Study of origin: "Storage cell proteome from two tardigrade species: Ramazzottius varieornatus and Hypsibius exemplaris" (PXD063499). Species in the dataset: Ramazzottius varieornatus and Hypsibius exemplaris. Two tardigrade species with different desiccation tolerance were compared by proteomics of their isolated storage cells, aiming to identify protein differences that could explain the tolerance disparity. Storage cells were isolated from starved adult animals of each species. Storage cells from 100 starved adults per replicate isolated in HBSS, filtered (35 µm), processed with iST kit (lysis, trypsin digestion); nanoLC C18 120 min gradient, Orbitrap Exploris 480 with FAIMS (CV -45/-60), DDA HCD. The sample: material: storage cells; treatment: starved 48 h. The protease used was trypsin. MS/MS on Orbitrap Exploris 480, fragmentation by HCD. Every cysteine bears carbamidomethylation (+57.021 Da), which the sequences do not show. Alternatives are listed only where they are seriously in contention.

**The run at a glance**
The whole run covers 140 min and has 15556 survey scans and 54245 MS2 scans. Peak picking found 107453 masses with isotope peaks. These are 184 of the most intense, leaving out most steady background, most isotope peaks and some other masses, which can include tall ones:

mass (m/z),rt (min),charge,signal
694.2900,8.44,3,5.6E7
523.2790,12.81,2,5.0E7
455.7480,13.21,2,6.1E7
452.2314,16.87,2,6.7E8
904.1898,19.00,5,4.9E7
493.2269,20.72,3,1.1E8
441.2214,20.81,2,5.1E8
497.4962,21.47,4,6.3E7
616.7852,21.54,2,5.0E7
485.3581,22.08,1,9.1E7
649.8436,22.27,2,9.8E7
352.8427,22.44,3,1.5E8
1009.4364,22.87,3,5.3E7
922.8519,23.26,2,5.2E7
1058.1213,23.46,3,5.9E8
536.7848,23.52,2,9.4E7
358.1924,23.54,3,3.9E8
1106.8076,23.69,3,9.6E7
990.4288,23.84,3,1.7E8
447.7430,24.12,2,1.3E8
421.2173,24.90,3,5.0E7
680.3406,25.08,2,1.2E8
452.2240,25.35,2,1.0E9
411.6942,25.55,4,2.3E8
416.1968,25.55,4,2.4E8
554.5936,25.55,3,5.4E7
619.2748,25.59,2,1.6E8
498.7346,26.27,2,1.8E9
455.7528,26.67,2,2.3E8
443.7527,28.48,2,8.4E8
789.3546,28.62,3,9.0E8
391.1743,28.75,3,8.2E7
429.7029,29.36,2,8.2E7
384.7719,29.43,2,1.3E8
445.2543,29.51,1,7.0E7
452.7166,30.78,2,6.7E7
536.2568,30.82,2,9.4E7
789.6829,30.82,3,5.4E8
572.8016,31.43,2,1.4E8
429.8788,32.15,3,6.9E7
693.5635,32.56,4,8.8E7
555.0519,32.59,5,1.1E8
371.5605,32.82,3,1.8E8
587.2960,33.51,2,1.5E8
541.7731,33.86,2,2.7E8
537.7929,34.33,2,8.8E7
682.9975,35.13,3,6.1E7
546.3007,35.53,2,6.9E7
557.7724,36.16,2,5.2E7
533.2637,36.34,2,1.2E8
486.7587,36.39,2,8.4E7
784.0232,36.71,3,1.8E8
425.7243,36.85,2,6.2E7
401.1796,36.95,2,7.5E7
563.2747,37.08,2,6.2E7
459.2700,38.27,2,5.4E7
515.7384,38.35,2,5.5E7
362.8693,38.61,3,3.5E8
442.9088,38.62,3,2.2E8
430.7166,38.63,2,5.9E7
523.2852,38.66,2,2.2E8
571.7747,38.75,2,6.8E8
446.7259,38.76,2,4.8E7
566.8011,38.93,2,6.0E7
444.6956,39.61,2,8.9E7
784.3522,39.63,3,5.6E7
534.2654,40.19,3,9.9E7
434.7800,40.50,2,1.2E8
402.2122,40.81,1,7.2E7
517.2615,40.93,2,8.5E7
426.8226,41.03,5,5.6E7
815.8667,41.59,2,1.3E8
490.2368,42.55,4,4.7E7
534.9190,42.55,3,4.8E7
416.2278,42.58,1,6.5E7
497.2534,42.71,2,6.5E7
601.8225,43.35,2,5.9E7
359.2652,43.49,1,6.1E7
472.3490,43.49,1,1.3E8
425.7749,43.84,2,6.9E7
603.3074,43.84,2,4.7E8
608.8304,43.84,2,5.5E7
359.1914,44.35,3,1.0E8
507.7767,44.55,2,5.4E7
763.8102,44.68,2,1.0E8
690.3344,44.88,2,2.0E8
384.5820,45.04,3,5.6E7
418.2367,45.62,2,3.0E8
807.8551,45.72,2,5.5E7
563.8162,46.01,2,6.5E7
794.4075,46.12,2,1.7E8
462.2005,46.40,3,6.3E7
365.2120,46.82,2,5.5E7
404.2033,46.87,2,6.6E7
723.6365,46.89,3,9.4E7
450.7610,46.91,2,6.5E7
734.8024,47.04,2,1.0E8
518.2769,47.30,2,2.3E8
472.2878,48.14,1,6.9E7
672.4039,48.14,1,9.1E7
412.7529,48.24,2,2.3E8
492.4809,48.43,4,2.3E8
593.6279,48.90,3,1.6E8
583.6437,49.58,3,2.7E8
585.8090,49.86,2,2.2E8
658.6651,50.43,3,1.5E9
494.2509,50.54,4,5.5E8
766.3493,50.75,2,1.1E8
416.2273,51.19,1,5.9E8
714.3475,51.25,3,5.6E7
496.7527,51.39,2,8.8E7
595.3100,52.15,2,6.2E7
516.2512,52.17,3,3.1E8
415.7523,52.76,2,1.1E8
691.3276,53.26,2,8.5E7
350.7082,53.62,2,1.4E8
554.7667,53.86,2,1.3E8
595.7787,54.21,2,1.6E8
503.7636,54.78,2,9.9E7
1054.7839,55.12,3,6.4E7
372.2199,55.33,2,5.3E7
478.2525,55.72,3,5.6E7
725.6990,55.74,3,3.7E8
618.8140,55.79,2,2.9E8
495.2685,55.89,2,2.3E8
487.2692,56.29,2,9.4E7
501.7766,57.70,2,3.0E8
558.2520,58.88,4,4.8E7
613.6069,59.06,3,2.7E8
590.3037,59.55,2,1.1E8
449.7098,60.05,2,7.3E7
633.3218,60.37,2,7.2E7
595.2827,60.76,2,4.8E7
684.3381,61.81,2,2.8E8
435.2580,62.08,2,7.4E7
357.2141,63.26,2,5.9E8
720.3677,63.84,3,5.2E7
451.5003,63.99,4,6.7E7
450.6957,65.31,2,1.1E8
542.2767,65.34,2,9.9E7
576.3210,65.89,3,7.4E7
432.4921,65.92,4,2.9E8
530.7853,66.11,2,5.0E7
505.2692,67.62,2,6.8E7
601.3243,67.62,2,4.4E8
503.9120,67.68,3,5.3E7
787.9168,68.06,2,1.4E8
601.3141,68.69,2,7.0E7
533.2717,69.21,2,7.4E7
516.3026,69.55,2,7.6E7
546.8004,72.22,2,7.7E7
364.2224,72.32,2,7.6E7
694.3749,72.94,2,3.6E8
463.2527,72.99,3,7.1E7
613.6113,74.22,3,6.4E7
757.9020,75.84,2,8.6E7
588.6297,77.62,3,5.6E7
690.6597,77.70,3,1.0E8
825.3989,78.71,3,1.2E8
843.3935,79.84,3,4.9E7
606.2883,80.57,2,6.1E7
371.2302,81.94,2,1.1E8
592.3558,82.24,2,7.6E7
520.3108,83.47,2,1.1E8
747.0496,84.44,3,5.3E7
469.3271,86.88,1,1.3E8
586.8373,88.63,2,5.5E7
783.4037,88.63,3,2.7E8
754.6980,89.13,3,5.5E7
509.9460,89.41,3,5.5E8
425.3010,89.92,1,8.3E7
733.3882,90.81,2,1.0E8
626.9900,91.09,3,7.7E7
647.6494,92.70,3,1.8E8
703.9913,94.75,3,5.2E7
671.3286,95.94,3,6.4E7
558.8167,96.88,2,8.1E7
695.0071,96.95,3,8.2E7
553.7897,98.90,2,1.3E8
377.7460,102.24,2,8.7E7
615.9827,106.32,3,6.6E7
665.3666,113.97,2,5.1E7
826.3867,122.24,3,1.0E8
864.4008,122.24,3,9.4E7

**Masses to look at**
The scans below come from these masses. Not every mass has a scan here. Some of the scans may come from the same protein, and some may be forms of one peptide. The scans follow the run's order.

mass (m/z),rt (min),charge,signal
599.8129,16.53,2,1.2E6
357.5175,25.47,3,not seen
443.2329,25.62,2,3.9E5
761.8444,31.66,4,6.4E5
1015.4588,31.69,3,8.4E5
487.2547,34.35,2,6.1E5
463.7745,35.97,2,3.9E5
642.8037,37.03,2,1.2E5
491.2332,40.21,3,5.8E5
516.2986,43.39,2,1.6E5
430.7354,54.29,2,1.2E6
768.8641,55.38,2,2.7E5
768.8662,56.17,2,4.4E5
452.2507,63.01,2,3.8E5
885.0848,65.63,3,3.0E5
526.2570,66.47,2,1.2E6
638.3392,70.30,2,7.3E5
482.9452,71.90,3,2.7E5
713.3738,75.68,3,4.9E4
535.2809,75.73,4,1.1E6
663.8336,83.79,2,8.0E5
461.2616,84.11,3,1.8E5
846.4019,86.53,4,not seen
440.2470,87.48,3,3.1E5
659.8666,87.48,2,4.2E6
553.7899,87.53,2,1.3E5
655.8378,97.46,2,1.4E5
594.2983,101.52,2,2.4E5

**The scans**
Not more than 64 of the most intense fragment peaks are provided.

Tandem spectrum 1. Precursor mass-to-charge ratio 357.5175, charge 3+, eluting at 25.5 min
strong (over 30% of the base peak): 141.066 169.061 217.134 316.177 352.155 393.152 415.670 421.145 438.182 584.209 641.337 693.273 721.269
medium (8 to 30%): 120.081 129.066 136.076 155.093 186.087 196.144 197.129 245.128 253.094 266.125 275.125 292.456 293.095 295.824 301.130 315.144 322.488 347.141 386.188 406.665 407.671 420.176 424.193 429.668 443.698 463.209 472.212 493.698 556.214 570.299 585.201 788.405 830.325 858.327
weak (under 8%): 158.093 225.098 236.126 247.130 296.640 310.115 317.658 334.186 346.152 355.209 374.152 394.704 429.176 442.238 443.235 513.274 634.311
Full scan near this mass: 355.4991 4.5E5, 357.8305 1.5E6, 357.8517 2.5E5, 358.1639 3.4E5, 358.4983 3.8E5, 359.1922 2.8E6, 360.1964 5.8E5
Match: ANPFAGASHAK (prob. 99%)
Source protein: Small ribosomal subunit protein uS12 (RvY_09370-1, A0A1D1V925)
What each peak is:
m/z 120.081: Imm-F
m/z 158.093: a2
m/z 169.061: b2-NH3
m/z 186.087: b2
m/z 295.824: y9+++
m/z 355.209: y3
m/z 386.188: y8-NH3++
m/z 394.704: y8++
m/z 442.238: y4
m/z 443.235: y9++
m/z 513.274: y5
m/z 570.299: y6
m/z 641.337: y7
m/z 788.405: y8

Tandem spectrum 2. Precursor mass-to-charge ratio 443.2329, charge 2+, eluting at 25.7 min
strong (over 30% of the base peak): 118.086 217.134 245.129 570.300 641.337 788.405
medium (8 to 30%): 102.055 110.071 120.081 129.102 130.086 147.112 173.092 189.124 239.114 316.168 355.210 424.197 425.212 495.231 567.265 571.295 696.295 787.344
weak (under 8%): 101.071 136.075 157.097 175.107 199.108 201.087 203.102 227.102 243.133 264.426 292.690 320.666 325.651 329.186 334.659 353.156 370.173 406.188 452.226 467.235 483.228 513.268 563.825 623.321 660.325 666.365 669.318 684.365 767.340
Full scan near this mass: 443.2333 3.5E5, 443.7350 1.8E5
Compared with scan 1, the neutral mass is about 185.08 Da lighter. The peaks in common include scan 1's y3, y5, y6, y7 and y8.
Match: PFAGASHAK (prob. 99%)
Source protein: Small ribosomal subunit protein uS12 (RvY_09370-1, A0A1D1V925)
What each peak is:
m/z 110.071: Imm-H
m/z 120.081: Imm-F
m/z 129.102: y1-H2O
m/z 130.086: y1-NH3
m/z 147.112: y1
m/z 217.134: a2
m/z 245.129: b2
m/z 316.168: b3
m/z 325.651: b7-H2O++
m/z 334.659: b7++
m/z 353.156: internal-GASH
m/z 355.210: y3
m/z 370.173: b8++
m/z 425.212: y4-NH3
m/z 513.268: y5
m/z 570.300: y6
m/z 623.321: y7-H2O
m/z 641.337: y7
m/z 788.405: y8

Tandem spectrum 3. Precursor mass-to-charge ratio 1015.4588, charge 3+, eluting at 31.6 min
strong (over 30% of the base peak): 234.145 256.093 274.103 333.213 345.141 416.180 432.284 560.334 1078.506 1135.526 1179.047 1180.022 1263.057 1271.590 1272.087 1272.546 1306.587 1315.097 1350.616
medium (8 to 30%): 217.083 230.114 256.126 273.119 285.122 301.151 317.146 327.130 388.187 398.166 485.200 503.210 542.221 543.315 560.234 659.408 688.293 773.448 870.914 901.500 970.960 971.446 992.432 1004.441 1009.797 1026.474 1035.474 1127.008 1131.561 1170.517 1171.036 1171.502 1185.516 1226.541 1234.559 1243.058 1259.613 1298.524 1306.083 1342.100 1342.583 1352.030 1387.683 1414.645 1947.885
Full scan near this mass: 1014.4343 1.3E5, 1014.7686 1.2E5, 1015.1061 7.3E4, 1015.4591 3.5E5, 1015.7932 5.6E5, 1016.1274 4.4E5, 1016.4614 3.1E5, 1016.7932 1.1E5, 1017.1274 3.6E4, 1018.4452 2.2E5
Match: DTGAASGQSNSQSNSHQQQDDQNVQVVSK (prob. 99%)
Source protein: Uncharacterized protein (RvY_06151-1, A0A1D1UXK3)
What each peak is:
m/z 217.083: b2
m/z 230.114: internal-TGA
m/z 234.145: y2
m/z 256.093: b3-H2O
m/z 273.119: internal-SGQ
m/z 274.103: b3
m/z 301.151: internal-TGAA
m/z 317.146: a4
m/z 327.130: b4-H2O
m/z 333.213: y3
m/z 345.141: b4
m/z 398.166: b5-H2O
m/z 416.180: b5
m/z 432.284: y4
m/z 485.200: b6-H2O
m/z 503.210: b6
m/z 542.221: b7-H2O
m/z 543.315: y5-NH3
m/z 560.234: b7
m/z 560.334: y5
m/z 659.408: y6
m/z 688.293: b8
m/z 773.448: y7
m/z 901.500: y8
m/z 970.960: y17++
m/z 1009.797: precursor-NH3+++
m/z 1026.474: y18-NH3++
m/z 1078.506: y19++
m/z 1127.008: y20-NH3++
m/z 1131.561: y10
m/z 1135.526: y20++
m/z 1170.517: y21-NH3++
m/z 1179.047: y21++
m/z 1234.559: y22-NH3++
m/z 1243.058: y22++
m/z 1259.613: y11
m/z 1263.057: y23-NH3++
m/z 1271.590: y23++
m/z 1272.087: y23++ isotope
m/z 1298.524: b25-NH3++
m/z 1306.083: y24-H2O++
m/z 1306.587: y24-NH3++
m/z 1315.097: y24++
m/z 1342.100: y25-NH3++
m/z 1350.616: y25++
m/z 1387.683: y12
m/z 1414.645: y27++

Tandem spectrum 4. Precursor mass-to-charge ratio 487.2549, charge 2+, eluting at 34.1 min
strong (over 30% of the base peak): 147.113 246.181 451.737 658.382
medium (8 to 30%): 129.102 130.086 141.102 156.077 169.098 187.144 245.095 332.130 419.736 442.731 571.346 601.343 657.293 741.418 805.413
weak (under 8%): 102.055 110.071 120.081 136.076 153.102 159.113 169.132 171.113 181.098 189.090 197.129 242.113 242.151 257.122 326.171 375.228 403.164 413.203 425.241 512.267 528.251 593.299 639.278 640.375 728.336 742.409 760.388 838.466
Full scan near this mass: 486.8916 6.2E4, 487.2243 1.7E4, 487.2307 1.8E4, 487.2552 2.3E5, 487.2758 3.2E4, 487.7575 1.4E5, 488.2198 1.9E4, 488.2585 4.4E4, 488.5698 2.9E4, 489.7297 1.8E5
Match: APM[+15.9949]SPVEVK (prob. 99%)
Source protein: Uncharacterized protein (RvY_18424-1, A0A1D1WB81)
What each peak is:
m/z 102.055: Imm-E
m/z 129.102: y1-H2O
m/z 130.086: y1-NH3
m/z 141.102: a2
m/z 147.113: y1
m/z 169.098: b2
m/z 169.132: internal-PV-CO
m/z 197.129: internal-PV
m/z 245.095: internal-PM[+15.9949]
m/z 246.181: y2
m/z 326.171: internal-PVE
m/z 332.130: internal-PM[+15.9949]S
m/z 375.228: y3
m/z 403.164: b4
m/z 413.203: internal-SPVE
m/z 419.736: y8-CH4SO++
m/z 425.241: internal-PVEV
m/z 442.731: y8-H2O++
m/z 451.737: y8++
m/z 528.251: internal-PM[+15.9949]SPV
m/z 571.346: y5
m/z 640.375: y6-H2O
m/z 657.293: internal-PM[+15.9949]SPVE
m/z 658.382: y6
m/z 728.336: b7
m/z 741.418: y7-CH4SO
m/z 805.413: y7
m/z 838.466: y8-CH4SO

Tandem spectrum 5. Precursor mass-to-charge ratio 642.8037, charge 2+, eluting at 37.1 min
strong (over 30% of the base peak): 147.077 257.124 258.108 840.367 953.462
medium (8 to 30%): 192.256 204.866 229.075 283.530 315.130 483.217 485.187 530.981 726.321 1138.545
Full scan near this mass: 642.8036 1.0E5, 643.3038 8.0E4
Match: AM[+15.9949]EHLQNIGQQ (prob. 95%)
Source protein: Uncharacterized protein (RvY_18424-1, A0A1D1WB81)
What each peak is:
m/z 147.077: y1
m/z 257.124: y2-H2O
m/z 258.108: y2-NH3
m/z 315.130: y3-NH3
m/z 485.187: b4
m/z 726.321: b6
m/z 840.367: b7
m/z 953.462: b8
m/z 1138.545: b10

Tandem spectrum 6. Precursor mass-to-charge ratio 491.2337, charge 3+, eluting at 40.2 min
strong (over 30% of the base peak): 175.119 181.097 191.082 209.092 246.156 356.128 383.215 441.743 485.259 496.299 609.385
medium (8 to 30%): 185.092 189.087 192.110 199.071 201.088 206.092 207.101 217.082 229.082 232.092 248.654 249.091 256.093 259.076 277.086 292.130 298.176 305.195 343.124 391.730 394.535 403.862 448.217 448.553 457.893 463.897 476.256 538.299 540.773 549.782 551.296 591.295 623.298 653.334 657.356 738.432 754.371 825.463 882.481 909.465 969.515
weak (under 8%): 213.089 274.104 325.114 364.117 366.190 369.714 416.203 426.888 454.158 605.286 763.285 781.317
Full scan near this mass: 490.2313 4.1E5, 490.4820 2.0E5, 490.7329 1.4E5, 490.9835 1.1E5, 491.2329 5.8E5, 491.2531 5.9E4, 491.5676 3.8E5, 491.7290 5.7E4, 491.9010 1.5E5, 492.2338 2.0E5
Match: EPM[+15.9949]ESGSEILHAR (prob. 99%)
Source protein: Uncharacterized protein (RvY_18424-1, A0A1D1WB81)
What each peak is:
m/z 175.119: y1
m/z 189.087: internal-ES-CO
m/z 192.110: y3++
m/z 199.071: internal-ES-H2O
m/z 209.092: b2-H2O
m/z 217.082: internal-ES
m/z 232.092: internal-SGS
m/z 246.156: y2
m/z 248.654: y4++
m/z 249.091: internal-M[+15.9949]E-CO
m/z 256.093: internal-ESG-H2O
m/z 259.076: internal-M[+15.9949]E-H2O
m/z 274.104: internal-ESG
m/z 277.086: internal-M[+15.9949]E
m/z 305.195: y5++
m/z 356.128: b3-H2O
m/z 364.117: internal-M[+15.9949]ES
m/z 366.190: y3-NH3
m/z 369.714: y6++
m/z 383.215: y3
m/z 441.743: y8++
m/z 448.217: y12+++
m/z 448.553: y12+++ isotope
m/z 476.256: y9-H2O++
m/z 485.259: y9++
m/z 496.299: y4
m/z 540.773: y10-H2O++
m/z 549.782: y10++
m/z 591.295: y11-CH4SO++
m/z 609.385: y5
m/z 623.298: y11++
m/z 738.432: y6
m/z 825.463: y7
m/z 882.481: y8
m/z 969.515: y9

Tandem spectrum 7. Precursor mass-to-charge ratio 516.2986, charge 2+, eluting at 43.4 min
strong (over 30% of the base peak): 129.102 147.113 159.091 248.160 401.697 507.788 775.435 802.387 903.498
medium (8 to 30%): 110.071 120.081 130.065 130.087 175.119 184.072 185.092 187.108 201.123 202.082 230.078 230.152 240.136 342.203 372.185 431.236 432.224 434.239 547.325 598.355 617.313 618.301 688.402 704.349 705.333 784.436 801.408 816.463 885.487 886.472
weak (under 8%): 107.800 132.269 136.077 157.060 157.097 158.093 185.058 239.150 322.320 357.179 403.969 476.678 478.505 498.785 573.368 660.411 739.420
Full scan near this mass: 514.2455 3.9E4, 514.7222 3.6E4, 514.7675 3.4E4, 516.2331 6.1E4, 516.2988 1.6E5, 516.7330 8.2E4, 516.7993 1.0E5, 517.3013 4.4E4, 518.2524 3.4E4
Match: KQDILWTK (prob. 99%)
Source protein: Uncharacterized protein (RvY_06258-1, A0A1D1UXY1)
What each peak is:
m/z 129.102: y1-H2O
m/z 130.087: y1-NH3
m/z 147.113: y1
m/z 159.091: Imm-W
m/z 230.152: y2-H2O
m/z 239.150: b2-H2O
m/z 240.136: b2-NH3
m/z 248.160: y2
m/z 342.203: internal-DIL
m/z 357.179: internal-QDI
m/z 372.185: b3
m/z 434.239: y3
m/z 507.788: precursor-NH3++
m/z 547.325: y4
m/z 598.355: b5
m/z 660.411: y5
m/z 775.435: y6
m/z 784.436: b6
m/z 885.487: b7
m/z 886.472: y7-NH3
m/z 903.498: y7

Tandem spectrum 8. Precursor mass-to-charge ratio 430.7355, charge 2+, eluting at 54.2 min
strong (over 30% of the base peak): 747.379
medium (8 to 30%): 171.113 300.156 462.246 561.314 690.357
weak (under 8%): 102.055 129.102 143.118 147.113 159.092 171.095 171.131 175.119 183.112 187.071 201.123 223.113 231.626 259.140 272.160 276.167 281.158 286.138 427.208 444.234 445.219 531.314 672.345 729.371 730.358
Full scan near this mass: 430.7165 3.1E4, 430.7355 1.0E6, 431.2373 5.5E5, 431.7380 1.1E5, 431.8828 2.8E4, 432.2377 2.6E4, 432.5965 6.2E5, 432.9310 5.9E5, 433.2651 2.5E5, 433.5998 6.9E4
Match: IGEVWTR (prob. 99%)
Source protein: Uncharacterized protein (RvY_06258-1, A0A1D1UXY1)
What each peak is:
m/z 102.055: Imm-E
m/z 143.118: a2
m/z 159.092: Imm-W
m/z 171.113: b2
m/z 175.119: y1
m/z 187.071: internal-GE
m/z 259.140: y2-NH3
m/z 272.160: a3
m/z 276.167: y2
m/z 281.158: y4++
m/z 286.138: internal-GEV
m/z 300.156: b3
m/z 444.234: y3-H2O
m/z 445.219: y3-NH3
m/z 462.246: y3
m/z 561.314: y4
m/z 672.345: y5-H2O
m/z 690.357: y5
m/z 729.371: y6-H2O
m/z 730.358: y6-NH3
m/z 747.379: y6

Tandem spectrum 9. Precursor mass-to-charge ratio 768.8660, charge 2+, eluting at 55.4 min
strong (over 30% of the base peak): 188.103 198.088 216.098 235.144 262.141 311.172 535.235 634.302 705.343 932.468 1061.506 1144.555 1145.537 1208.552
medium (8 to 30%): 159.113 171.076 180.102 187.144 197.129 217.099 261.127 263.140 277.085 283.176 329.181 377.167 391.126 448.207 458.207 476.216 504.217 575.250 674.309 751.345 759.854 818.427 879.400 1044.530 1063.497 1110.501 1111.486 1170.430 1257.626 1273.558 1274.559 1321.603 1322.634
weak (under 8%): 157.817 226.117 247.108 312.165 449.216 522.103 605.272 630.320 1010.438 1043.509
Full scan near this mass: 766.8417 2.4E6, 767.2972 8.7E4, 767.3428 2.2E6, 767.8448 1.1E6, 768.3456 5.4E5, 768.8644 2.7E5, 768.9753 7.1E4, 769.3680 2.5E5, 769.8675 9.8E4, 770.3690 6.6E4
Match: NTIM[+15.9949]ENLAVSADDK (prob. 99%)
Source protein: Uncharacterized protein (RvY_18424-1, A0A1D1WB81)
What each peak is:
m/z 188.103: a2
m/z 198.088: b2-H2O
m/z 216.098: b2
m/z 261.127: internal-IM[+15.9949]
m/z 262.141: y2
m/z 277.085: internal-M[+15.9949]E
m/z 311.172: b3-H2O
m/z 329.181: b3
m/z 377.167: y3
m/z 391.126: internal-M[+15.9949]EN
m/z 448.207: y4
m/z 458.207: b4-H2O
m/z 476.216: b4
m/z 535.235: y5
m/z 634.302: y6
m/z 705.343: y7
m/z 759.854: precursor-H2O++
m/z 818.427: y8
m/z 932.468: y9
m/z 1043.509: y10-H2O
m/z 1061.506: y10
m/z 1144.555: y11-CH4SO
m/z 1208.552: y11
m/z 1257.626: y12-CH4SO

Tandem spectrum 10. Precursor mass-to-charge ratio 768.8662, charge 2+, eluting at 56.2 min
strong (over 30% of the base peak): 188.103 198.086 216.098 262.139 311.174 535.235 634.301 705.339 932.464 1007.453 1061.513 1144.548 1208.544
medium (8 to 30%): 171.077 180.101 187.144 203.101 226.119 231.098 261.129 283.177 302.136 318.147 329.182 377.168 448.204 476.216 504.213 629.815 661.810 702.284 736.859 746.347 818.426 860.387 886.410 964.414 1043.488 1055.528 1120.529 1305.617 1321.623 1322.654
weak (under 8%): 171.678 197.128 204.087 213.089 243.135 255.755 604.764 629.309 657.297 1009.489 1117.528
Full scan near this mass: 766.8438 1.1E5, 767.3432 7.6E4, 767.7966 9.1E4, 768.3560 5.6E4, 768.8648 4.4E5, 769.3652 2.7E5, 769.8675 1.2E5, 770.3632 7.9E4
The same precursor as scan 9. Shared peaks include that scan's y4, y5, y6, y7, y8, y9, y10 and y11.
Match: NTIM[+15.9949]ENLAVSADDK (prob. 99%)
Source protein: Uncharacterized protein (RvY_18424-1, A0A1D1WB81)
What each peak is:
m/z 188.103: a2
m/z 198.086: b2-H2O
m/z 216.098: b2
m/z 261.129: internal-IM[+15.9949]
m/z 262.139: y2
m/z 311.174: b3-H2O
m/z 329.182: b3
m/z 377.168: y3
m/z 448.204: y4
m/z 476.216: b4
m/z 504.213: internal-IM[+15.9949]EN
m/z 535.235: y5
m/z 634.301: y6
m/z 702.284: b6-NH3
m/z 705.339: y7
m/z 736.859: precursor-CH4SO++
m/z 818.426: y8
m/z 886.410: b8-NH3
m/z 932.464: y9
m/z 1043.488: y10-H2O
m/z 1061.513: y10
m/z 1144.548: y11-CH4SO
m/z 1208.544: y11
m/z 1321.623: y12
Likely interfering peptide: TEANLFNAQEENR (2+), giving b2 231.098, b3 302.136, y6 746.347, y7 860.387, y8 1007.453, y11 1305.617

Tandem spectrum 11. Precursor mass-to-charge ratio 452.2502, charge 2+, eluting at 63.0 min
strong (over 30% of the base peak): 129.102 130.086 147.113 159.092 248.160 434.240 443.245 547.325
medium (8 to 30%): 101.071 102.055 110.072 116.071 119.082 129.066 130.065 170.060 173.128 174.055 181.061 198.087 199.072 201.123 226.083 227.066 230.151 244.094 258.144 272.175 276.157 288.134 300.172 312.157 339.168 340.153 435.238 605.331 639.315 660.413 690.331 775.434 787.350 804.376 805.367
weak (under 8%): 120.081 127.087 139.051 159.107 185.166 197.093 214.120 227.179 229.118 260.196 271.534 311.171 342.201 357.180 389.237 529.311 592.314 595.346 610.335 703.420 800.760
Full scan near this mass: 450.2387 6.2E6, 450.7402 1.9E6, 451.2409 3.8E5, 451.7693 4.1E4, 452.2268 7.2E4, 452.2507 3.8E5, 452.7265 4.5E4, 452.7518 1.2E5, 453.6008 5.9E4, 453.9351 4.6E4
Compared with scan 7, the neutral mass is about 128.10 Da lighter. The peaks in common include that scan's y1, y2, y3, y4, y5 and y6. Shifted by that mass: that scan's b3 to 244.094 (b2 here).
Match: QDILWTK (prob. 99%)
Source protein: Uncharacterized protein (RvY_06258-1, A0A1D1UXY1)
What each peak is:
m/z 101.071: a1
m/z 129.102: y1-H2O
m/z 130.086: y1-NH3
m/z 147.113: y1
m/z 159.092: Imm-W
m/z 201.123: internal-DI-CO
m/z 226.083: b2-H2O
m/z 227.066: b2-NH3
m/z 229.118: internal-DI
m/z 230.151: y2-H2O
m/z 244.094: b2
m/z 248.160: y2
m/z 272.175: internal-LW-CO
m/z 288.134: internal-WT
m/z 300.172: internal-LW
m/z 339.168: b3-H2O
m/z 340.153: b3-NH3
m/z 342.201: internal-DIL
m/z 357.180: b3
m/z 434.240: y3
m/z 443.245: precursor-H2O++
m/z 529.311: y4-H2O
m/z 547.325: y4
m/z 639.315: b5-NH3
m/z 660.413: y5
m/z 775.434: y6

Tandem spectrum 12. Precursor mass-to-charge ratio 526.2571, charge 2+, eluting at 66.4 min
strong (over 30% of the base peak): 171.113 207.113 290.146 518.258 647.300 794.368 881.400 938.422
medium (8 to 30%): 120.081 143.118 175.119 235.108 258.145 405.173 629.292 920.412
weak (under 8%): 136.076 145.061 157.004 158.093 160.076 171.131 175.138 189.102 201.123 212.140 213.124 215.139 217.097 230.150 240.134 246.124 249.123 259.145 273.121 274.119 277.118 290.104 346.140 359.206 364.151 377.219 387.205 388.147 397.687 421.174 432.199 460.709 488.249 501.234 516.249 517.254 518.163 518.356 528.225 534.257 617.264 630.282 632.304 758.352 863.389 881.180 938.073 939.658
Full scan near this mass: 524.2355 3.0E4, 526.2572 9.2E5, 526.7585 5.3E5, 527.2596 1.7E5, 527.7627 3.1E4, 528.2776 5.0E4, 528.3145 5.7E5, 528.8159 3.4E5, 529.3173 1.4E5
Match: LGSFELDDR (prob. 99%)
Source protein: Saposin B-type domain-containing protein (RvY_01961-1, A0A1D1ULI9)
What each peak is:
m/z 120.081: Imm-F
m/z 143.118: a2
m/z 145.061: internal-GS
m/z 158.093: y1-NH3
m/z 171.113: b2
m/z 175.119: y1
m/z 207.113: internal-SF-CO
m/z 217.097: internal-SF-H2O
m/z 230.150: a3
m/z 235.108: internal-SF
m/z 240.134: b3-H2O
m/z 249.123: internal-FE-CO
m/z 258.145: b3
m/z 273.121: y2-NH3
m/z 277.118: internal-FE
m/z 290.146: y2
m/z 346.140: internal-SFE-H2O
m/z 364.151: internal-SFE
m/z 387.205: b4-H2O
m/z 388.147: y3-NH3
m/z 397.687: y6++
m/z 405.173: y3
m/z 421.174: internal-GSFE
m/z 432.199: y7-H2O++
m/z 460.709: y8-H2O++
m/z 501.234: y4-NH3
m/z 516.249: b5-H2O
m/z 517.254: precursor-H2O++
m/z 518.258: y4
m/z 534.257: b5
m/z 629.292: y5-H2O
m/z 647.300: y5
m/z 794.368: y6
m/z 863.389: y7-H2O
m/z 881.400: y7
m/z 920.412: y8-H2O
m/z 938.422: y8

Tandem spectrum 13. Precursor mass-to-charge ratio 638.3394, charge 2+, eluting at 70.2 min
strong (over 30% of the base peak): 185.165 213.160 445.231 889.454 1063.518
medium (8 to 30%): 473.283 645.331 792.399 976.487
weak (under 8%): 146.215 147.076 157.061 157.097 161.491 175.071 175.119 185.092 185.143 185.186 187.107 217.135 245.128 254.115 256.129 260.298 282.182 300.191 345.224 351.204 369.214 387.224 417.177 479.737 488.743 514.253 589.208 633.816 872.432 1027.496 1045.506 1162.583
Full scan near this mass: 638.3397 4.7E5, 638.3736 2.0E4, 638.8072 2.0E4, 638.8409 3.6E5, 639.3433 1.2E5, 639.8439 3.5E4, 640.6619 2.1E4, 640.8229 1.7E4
Match: LVSSPFGDQGIR (prob. 99%)
Source protein: Uncharacterized protein (RvY_06258-1, A0A1D1UXY1)
What each peak is:
m/z 147.076: internal-SS-CO
m/z 157.061: internal-SS-H2O
m/z 157.097: internal-SP-CO
m/z 175.071: internal-SS
m/z 175.119: y1
m/z 185.092: internal-SP
m/z 185.165: a2
m/z 187.107: internal-VS
m/z 213.160: b2
m/z 217.135: internal-PF-CO
m/z 245.128: internal-PF
m/z 282.182: b3-H2O
m/z 300.191: b3
m/z 345.224: y3
m/z 369.214: b4-H2O
m/z 387.224: b4
m/z 417.177: internal-PFGD
m/z 445.231: y8++
m/z 473.283: y4
m/z 479.737: y9-H2O++
m/z 488.743: y9++
m/z 645.331: y6
m/z 792.399: y7
m/z 872.432: y8-NH3
m/z 889.454: y8
m/z 976.487: y9
m/z 1045.506: y10-H2O
m/z 1063.518: y10
m/z 1162.583: y11

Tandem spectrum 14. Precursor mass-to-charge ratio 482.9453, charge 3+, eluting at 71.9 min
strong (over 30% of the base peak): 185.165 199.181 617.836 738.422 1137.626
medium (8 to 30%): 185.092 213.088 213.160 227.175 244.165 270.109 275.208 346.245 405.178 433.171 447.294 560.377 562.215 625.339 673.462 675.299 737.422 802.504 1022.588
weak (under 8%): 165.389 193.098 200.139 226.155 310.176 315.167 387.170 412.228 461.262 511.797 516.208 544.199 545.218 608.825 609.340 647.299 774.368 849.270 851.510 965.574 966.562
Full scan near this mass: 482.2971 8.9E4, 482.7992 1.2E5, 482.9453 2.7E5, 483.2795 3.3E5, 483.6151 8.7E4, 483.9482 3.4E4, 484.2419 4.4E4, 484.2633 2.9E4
Match: VLPDGYELLTAKK (prob. 99%)
Source protein: Uncharacterized protein (RvY_06258-1, A0A1D1UXY1)
What each peak is:
m/z 185.092: internal-PD-CO
m/z 185.165: a2
m/z 199.181: internal-LL-CO
m/z 200.139: internal-AK
m/z 213.088: internal-PD
m/z 213.160: b2
m/z 227.175: internal-LL
m/z 270.109: internal-PDG
m/z 275.208: y2
m/z 346.245: y3
m/z 412.228: y11+++
m/z 433.171: internal-PDGY
m/z 447.294: y4
m/z 511.797: y9++
m/z 560.377: y5
m/z 562.215: internal-PDGYE
m/z 617.836: y11++
m/z 673.462: y6
m/z 675.299: internal-PDGYEL
m/z 774.368: b7
m/z 802.504: y7
m/z 965.574: y8
m/z 1022.588: y9
m/z 1137.626: y10

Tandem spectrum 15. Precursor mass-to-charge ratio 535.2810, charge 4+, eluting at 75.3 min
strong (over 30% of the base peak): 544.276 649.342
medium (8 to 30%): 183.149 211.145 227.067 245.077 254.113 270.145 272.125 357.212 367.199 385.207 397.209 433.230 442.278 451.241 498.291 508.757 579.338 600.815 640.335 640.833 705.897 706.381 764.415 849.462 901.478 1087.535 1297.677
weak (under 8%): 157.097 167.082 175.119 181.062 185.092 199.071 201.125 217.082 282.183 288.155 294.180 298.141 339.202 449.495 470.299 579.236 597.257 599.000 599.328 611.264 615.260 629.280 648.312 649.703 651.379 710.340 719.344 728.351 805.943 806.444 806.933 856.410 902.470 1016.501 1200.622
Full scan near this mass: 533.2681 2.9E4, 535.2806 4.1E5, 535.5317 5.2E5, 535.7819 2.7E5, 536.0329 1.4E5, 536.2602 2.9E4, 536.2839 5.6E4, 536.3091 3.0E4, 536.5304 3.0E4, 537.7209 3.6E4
Match: EDVPSSLLPLADHNAHGPLR (prob. 99%)
Source protein: Uncharacterized protein (RvY_18424-1, A0A1D1WB81)
What each peak is:
m/z 157.097: internal-PS-CO
m/z 167.082: internal-PS-H2O
m/z 175.119: y1
m/z 183.149: internal-LP-CO
m/z 185.092: internal-PS
m/z 201.125: internal-SL
m/z 211.145: internal-LP
m/z 217.082: a2
m/z 227.067: b2-H2O
m/z 245.077: b2
m/z 254.113: internal-PSS-H2O
m/z 270.145: internal-SSL-H2O
m/z 272.125: internal-PSS
m/z 282.183: internal-PLA
m/z 288.155: internal-SSL
m/z 385.207: internal-PSSL
m/z 397.209: internal-PLAD
m/z 433.230: y12+++
m/z 442.278: y4
m/z 449.495: y17++++
m/z 451.241: y8++
m/z 498.291: internal-PSSLL
m/z 508.757: y9++
m/z 544.276: y10++
m/z 579.338: y5
m/z 597.257: b6-H2O
m/z 599.000: y17+++
m/z 600.815: y11++
m/z 615.260: b6
m/z 640.335: y12-H2O++
m/z 640.833: y12-NH3++
m/z 648.312: internal-PLADHN
m/z 649.342: y12++
m/z 710.340: b7-H2O
m/z 728.351: b7
m/z 764.415: y7
m/z 805.943: y15++
m/z 806.444: y15++ isotope
m/z 849.462: y16++
m/z 901.478: y8
m/z 1016.501: y9
m/z 1087.535: y10
m/z 1200.622: y11
m/z 1297.677: y12

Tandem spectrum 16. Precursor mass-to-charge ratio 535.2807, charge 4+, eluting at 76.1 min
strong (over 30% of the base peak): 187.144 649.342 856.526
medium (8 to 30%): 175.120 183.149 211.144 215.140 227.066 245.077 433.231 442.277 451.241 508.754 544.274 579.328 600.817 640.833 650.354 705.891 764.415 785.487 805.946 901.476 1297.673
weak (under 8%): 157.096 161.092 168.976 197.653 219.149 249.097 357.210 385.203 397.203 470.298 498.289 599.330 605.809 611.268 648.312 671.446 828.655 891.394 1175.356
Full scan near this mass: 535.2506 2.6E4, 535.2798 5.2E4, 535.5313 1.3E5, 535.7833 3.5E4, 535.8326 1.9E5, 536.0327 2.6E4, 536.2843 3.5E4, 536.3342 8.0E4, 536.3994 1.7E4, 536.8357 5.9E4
The same precursor as scan 15. Shared peaks include that scan's y8++, y9++, y10++, y11++, y12, y12++, y12+++ and y15++.
Match: EDVPSSLLPLADHNAHGPLR (prob. 99%)
Source protein: Uncharacterized protein (RvY_18424-1, A0A1D1WB81)
What each peak is:
m/z 175.120: y1
m/z 183.149: internal-LP-CO
m/z 211.144: internal-LP
m/z 227.066: b2-H2O
m/z 245.077: b2
m/z 433.231: y12+++
m/z 442.277: y4
m/z 451.241: y8++
m/z 498.289: internal-PSSLL
m/z 508.754: y9++
m/z 544.274: y10++
m/z 600.817: y11++
m/z 640.833: y12-NH3++
m/z 648.312: internal-PLADHN
m/z 649.342: y12++
m/z 705.891: y13++
m/z 764.415: y7
m/z 805.946: y15++
m/z 901.476: y8
m/z 1297.673: y12

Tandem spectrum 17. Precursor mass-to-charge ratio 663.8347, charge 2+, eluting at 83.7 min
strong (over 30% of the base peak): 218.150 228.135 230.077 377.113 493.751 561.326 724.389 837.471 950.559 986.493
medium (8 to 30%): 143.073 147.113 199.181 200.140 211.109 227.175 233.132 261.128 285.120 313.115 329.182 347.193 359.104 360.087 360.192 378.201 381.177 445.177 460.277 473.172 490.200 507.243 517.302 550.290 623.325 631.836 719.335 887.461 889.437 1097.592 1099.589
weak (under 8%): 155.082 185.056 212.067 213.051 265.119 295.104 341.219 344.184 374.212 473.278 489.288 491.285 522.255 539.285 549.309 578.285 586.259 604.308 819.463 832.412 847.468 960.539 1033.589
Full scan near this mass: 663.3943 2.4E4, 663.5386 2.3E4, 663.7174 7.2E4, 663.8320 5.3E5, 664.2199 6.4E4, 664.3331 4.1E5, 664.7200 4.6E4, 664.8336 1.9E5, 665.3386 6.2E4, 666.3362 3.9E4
Match: DNM[+15.9949]LLYTIEAK (prob. 99%)
Source protein: Uncharacterized protein (RvY_06258-1, A0A1D1UXY1)
What each peak is:
m/z 147.113: y1
m/z 199.181: internal-LL-CO
m/z 200.140: y2-H2O
m/z 212.067: b2-H2O
m/z 213.051: b2-NH3
m/z 218.150: y2
m/z 227.175: internal-LL
m/z 230.077: b2
m/z 233.132: internal-M[+15.9949]L-CO
m/z 261.128: internal-M[+15.9949]L
m/z 265.119: internal-YT
m/z 313.115: b3-CH4SO
m/z 329.182: y3-H2O
m/z 344.184: internal-TIE
m/z 347.193: y3
m/z 359.104: b3-H2O
m/z 360.087: b3-NH3
m/z 360.192: internal-LYT-H2O
m/z 374.212: internal-M[+15.9949]LL
m/z 377.113: b3
m/z 378.201: internal-LYT
m/z 460.277: y4
m/z 473.172: b4-NH3
m/z 490.200: b4
m/z 491.285: internal-LLYT
m/z 507.243: internal-YTIE
m/z 539.285: b5-CH4SO
m/z 561.326: y5
m/z 586.259: b5-NH3
m/z 631.836: precursor-CH4SO++
m/z 724.389: y6
m/z 819.463: y7-H2O
m/z 837.471: y7
m/z 950.559: y8
m/z 1033.589: y9-CH4SO
m/z 1097.592: y9

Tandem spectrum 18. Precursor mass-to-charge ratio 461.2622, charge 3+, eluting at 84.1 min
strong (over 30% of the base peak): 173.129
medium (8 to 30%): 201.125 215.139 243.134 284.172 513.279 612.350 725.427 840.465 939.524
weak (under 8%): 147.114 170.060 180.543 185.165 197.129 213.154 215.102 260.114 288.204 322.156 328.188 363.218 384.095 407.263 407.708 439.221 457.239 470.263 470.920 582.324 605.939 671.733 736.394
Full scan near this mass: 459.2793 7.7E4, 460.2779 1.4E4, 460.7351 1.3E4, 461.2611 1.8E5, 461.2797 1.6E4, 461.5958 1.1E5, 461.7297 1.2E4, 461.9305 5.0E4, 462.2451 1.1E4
Match: SIELVDLVTQHK (prob. 99%)
Source protein: Uncharacterized protein (RvY_18424-1, A0A1D1WB81)
What each peak is:
m/z 147.114: y1
m/z 173.129: a2
m/z 201.125: b2
m/z 215.102: internal-VD
m/z 215.139: internal-IE-CO
m/z 243.134: internal-IE
m/z 284.172: y2
m/z 328.188: internal-LVD
m/z 363.218: y6++
m/z 470.263: y8++
m/z 513.279: y4
m/z 582.324: y10-H2O++
m/z 612.350: y5
m/z 725.427: y6
m/z 840.465: y7
m/z 939.524: y8

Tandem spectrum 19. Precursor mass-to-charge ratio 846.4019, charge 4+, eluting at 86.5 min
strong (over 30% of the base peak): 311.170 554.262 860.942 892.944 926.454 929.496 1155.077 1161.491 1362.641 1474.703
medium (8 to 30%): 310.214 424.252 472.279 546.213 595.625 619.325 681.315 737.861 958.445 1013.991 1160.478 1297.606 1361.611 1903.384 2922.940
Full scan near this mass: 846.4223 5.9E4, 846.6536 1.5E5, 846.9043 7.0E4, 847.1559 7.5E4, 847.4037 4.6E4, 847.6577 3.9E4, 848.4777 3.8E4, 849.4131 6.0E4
Match: FM[+15.9949]HNPPAFDSPVLEPNVLAADYHANM[+15.9949]PVEK (prob. 60%)
Source protein: Deltamethrin resistance protein prag01 domain-containing protein (RvY_03966-1, A0A1D1UVK5), if the peptide is right
What each peak is:
m/z 310.214: internal-PVL
m/z 311.170: internal-PNV
m/z 424.252: internal-PNVL
m/z 472.279: y4
m/z 546.213: b4
m/z 595.625: y16+++
m/z 681.315: y12++
m/z 737.861: y13++
m/z 860.942: y16-CH4SO++
m/z 892.944: y16++
m/z 1013.991: y18++
m/z 1160.478: b10
m/z 1361.611: y12
m/z 1474.703: y13

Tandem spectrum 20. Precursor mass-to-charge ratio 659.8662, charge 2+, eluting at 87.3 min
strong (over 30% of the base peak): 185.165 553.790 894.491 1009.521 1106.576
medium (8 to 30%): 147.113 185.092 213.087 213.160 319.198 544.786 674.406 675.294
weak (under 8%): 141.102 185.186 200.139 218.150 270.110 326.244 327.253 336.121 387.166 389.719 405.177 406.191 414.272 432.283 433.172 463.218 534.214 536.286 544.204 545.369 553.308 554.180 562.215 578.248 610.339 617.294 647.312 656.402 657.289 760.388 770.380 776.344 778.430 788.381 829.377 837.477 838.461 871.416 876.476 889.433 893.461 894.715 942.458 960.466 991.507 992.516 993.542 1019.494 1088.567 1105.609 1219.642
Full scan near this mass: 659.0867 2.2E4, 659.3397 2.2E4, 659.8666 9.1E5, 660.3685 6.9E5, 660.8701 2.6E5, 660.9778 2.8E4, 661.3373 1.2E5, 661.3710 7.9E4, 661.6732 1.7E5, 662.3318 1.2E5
Compared with scan 14, this peptide measures about 128.10 Da lighter. Shared peaks include scan 14's b2. Moved by the same mass: that scan's y2 to 147.113 (y1 here), y3 to 218.150 (y2 here), y4 to 319.198 (y3 here), y5 to 432.283 (y4 here), y6 to 545.369 (y5 here).
Match: VLPDGYELLTAK (prob. 99%)
Source protein: Uncharacterized protein (RvY_06258-1, A0A1D1UXY1)
What each peak is:
m/z 147.113: y1
m/z 185.092: internal-PD-CO
m/z 185.165: a2
m/z 200.139: y2-H2O
m/z 213.087: internal-PD
m/z 213.160: b2
m/z 218.150: y2
m/z 270.110: internal-PDG
m/z 319.198: y3
m/z 336.121: internal-DGY
m/z 414.272: y4-H2O
m/z 432.283: y4
m/z 433.172: internal-PDGY
m/z 463.218: internal-GYEL
m/z 544.786: y10-H2O++
m/z 545.369: y5
m/z 553.790: y10++
m/z 562.215: internal-PDGYE
m/z 610.339: y11++
m/z 656.402: y6-H2O
m/z 674.406: y6
m/z 675.294: internal-PDGYEL
m/z 837.477: y7
m/z 876.476: y8-H2O
m/z 894.491: y8
m/z 991.507: y9-H2O
m/z 1009.521: y9
m/z 1088.567: y10-H2O
m/z 1106.576: y10
m/z 1219.642: y11

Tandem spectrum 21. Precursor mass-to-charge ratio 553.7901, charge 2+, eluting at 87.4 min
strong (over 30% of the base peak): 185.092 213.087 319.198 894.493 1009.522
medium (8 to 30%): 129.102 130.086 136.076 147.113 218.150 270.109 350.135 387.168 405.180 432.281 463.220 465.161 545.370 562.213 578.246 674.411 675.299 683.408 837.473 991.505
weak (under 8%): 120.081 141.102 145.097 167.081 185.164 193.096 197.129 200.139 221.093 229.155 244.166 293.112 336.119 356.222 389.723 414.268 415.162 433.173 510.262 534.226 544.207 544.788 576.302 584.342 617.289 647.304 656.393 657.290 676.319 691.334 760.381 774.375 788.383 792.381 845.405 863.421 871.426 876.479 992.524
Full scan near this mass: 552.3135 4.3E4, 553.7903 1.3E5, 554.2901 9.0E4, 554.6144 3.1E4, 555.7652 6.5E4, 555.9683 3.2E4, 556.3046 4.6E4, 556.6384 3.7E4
Compared with scan 20, this peptide measures about 212.15 Da lighter. The peaks in common include scan 20's y2, y3, y4, y5, y6, y7, y8 and y9.
Match: PDGYELLTAK (prob. 99%)
Source protein: Uncharacterized protein (RvY_06258-1, A0A1D1UXY1)
What each peak is:
m/z 129.102: y1-H2O
m/z 130.086: y1-NH3
m/z 136.076: Imm-Y
m/z 147.113: y1
m/z 185.092: a2
m/z 193.096: internal-GY-CO
m/z 200.139: y2-H2O
m/z 213.087: b2
m/z 218.150: y2
m/z 221.093: internal-GY
m/z 270.109: b3
m/z 293.112: internal-YE
m/z 319.198: y3
m/z 336.119: internal-DGY
m/z 350.135: internal-GYE
m/z 405.180: a4
m/z 414.268: y4-H2O
m/z 415.162: b4-H2O
m/z 432.281: y4
m/z 433.173: b4
m/z 463.220: internal-GYEL
m/z 465.161: internal-DGYE
m/z 544.207: b5-H2O
m/z 544.788: precursor-H2O++
m/z 545.370: y5
m/z 562.213: b5
m/z 647.304: a6
m/z 656.393: y6-H2O
m/z 657.290: b6-H2O
m/z 674.411: y6
m/z 675.299: b6
m/z 788.383: b7
m/z 837.473: y7
m/z 871.426: b8-H2O
m/z 876.479: y8-H2O
m/z 894.493: y8
m/z 991.505: y9-H2O
m/z 1009.522: y9

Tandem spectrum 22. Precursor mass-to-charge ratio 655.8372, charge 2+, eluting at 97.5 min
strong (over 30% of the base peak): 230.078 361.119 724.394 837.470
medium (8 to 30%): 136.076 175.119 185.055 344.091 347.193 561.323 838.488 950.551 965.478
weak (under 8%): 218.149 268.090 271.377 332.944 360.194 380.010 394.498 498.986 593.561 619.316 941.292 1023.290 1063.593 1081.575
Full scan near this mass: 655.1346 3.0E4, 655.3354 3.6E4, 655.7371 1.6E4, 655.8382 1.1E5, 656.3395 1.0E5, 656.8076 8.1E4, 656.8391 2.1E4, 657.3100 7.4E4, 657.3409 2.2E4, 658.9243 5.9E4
Against scan 17, this peptide measures about 15.99 Da lighter. Recurring here: scan 17's b2, y2, y3, y5, y6, y7 and y8. Shifted by that mass: scan 17's b3 to 361.119, y9 to 1081.575.
Match: DNMLLYTIEAK (prob. 99%)
Source protein: Uncharacterized protein (RvY_06258-1, A0A1D1UXY1)
What each peak is:
m/z 136.076: Imm-Y
m/z 218.149: y2
m/z 230.078: b2
m/z 344.091: b3-NH3
m/z 347.193: y3
m/z 361.119: b3
m/z 561.323: y5
m/z 724.394: y6
m/z 837.470: y7
m/z 950.551: y8
m/z 1063.593: y9-H2O
m/z 1081.575: y9

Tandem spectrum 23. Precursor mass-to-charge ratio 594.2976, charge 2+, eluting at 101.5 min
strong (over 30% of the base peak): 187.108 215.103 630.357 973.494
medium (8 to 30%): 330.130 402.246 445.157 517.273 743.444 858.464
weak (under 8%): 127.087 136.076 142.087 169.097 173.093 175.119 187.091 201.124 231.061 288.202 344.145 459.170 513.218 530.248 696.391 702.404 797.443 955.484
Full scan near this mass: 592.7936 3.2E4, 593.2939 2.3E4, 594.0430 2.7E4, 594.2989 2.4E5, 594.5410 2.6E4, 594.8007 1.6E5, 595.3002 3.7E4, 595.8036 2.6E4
Match: DVDDIIDNLR (prob. 99%)
Source protein: NADH dehydrogenase [ubiquinone] flavoprotein 2, mitochondrial (RvY_08151-1, A0A1D1VD09)
What each peak is:
m/z 175.119: y1
m/z 187.108: a2
m/z 215.103: b2
m/z 231.061: internal-DD
m/z 288.202: y2
m/z 330.130: b3
m/z 344.145: internal-DDI
m/z 402.246: y3
m/z 445.157: b4
m/z 517.273: y4
m/z 630.357: y5
m/z 743.444: y6
m/z 858.464: y7
m/z 955.484: y8-H2O
m/z 973.494: y8

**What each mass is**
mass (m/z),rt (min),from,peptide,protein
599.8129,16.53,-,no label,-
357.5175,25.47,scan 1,ANPFAGASHAK,Small ribosomal subunit protein uS12 (A0A1D1V925)
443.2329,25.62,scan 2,PFAGASHAK,Small ribosomal subunit protein uS12 (A0A1D1V925)
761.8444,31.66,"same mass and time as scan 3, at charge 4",DTGAASGQSNSQSNSHQQQDDQNVQVVSK,Uncharacterized protein (A0A1D1UXK3)
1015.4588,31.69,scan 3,DTGAASGQSNSQSNSHQQQDDQNVQVVSK,Uncharacterized protein (A0A1D1UXK3)
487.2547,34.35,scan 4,APM[+15.9949]SPVEVK,Uncharacterized protein (A0A1D1WB81)
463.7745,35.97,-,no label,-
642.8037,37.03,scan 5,AM[+15.9949]EHLQNIGQQ,Uncharacterized protein (A0A1D1WB81)
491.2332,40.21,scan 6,EPM[+15.9949]ESGSEILHAR,Uncharacterized protein (A0A1D1WB81)
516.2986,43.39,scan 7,KQDILWTK,Uncharacterized protein (A0A1D1UXY1)
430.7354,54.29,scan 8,IGEVWTR,Uncharacterized protein (A0A1D1UXY1)
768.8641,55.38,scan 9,NTIM[+15.9949]ENLAVSADDK,Uncharacterized protein (A0A1D1WB81)
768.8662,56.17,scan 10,NTIM[+15.9949]ENLAVSADDK,Uncharacterized protein (A0A1D1WB81)
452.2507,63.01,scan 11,QDILWTK,Uncharacterized protein (A0A1D1UXY1)
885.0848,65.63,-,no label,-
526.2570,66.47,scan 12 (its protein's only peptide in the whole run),LGSFELDDR,Saposin B-type domain-containing protein (A0A1D1ULI9) (rests on one peptide)
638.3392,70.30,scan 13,LVSSPFGDQGIR,Uncharacterized protein (A0A1D1UXY1)
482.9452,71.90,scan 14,VLPDGYELLTAKK,Uncharacterized protein (A0A1D1UXY1)
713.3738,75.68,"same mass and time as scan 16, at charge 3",EDVPSSLLPLADHNAHGPLR,Uncharacterized protein (A0A1D1WB81)
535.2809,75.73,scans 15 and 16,EDVPSSLLPLADHNAHGPLR,Uncharacterized protein (A0A1D1WB81)
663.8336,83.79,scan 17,DNM[+15.9949]LLYTIEAK,Uncharacterized protein (A0A1D1UXY1)
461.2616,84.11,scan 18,SIELVDLVTQHK,Uncharacterized protein (A0A1D1WB81)
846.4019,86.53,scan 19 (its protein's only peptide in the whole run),FM[+15.9949]HNPPAFDSPVLEPNVLAADYHANM[+15.9949]PVEK (uncertain),"Deltamethrin resistance protein prag01 domain-containing protein (A0A1D1UVK5), if the peptide is right (rests on one peptide)"
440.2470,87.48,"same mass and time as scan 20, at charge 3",VLPDGYELLTAK,Uncharacterized protein (A0A1D1UXY1)
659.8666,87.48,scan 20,VLPDGYELLTAK,Uncharacterized protein (A0A1D1UXY1)
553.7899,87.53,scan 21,PDGYELLTAK,Uncharacterized protein (A0A1D1UXY1)
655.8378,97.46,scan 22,DNMLLYTIEAK,Uncharacterized protein (A0A1D1UXY1)
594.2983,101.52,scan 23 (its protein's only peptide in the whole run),DVDDIIDNLR,"NADH dehydrogenase [ubiquinone] flavoprotein 2, mitochondrial (A0A1D1VD09) (rests on one peptide)"

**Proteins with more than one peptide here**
- Scans 1 and 2: 2 peptides of Small ribosomal subunit protein uS12 (RvY_09370-1, A0A1D1V925). These scans cover residues 38-48 of its 143 residues.
- Scans 4, 5, 6, 9, 10, 15, 16 and 18: 6 peptides of Uncharacterized protein (RvY_18424-1, A0A1D1WB81). These scans cover residues 21-43, 130-140, 224-243 and 349-373 of its 491 residues.
- Scans 7, 8, 11, 13, 14, 17, 20, 21 and 22: 8 peptides of Uncharacterized protein (RvY_06258-1, A0A1D1UXY1). These scans cover residues 19-39, 268-278, 288-294 and 297-308 of its 352 residues.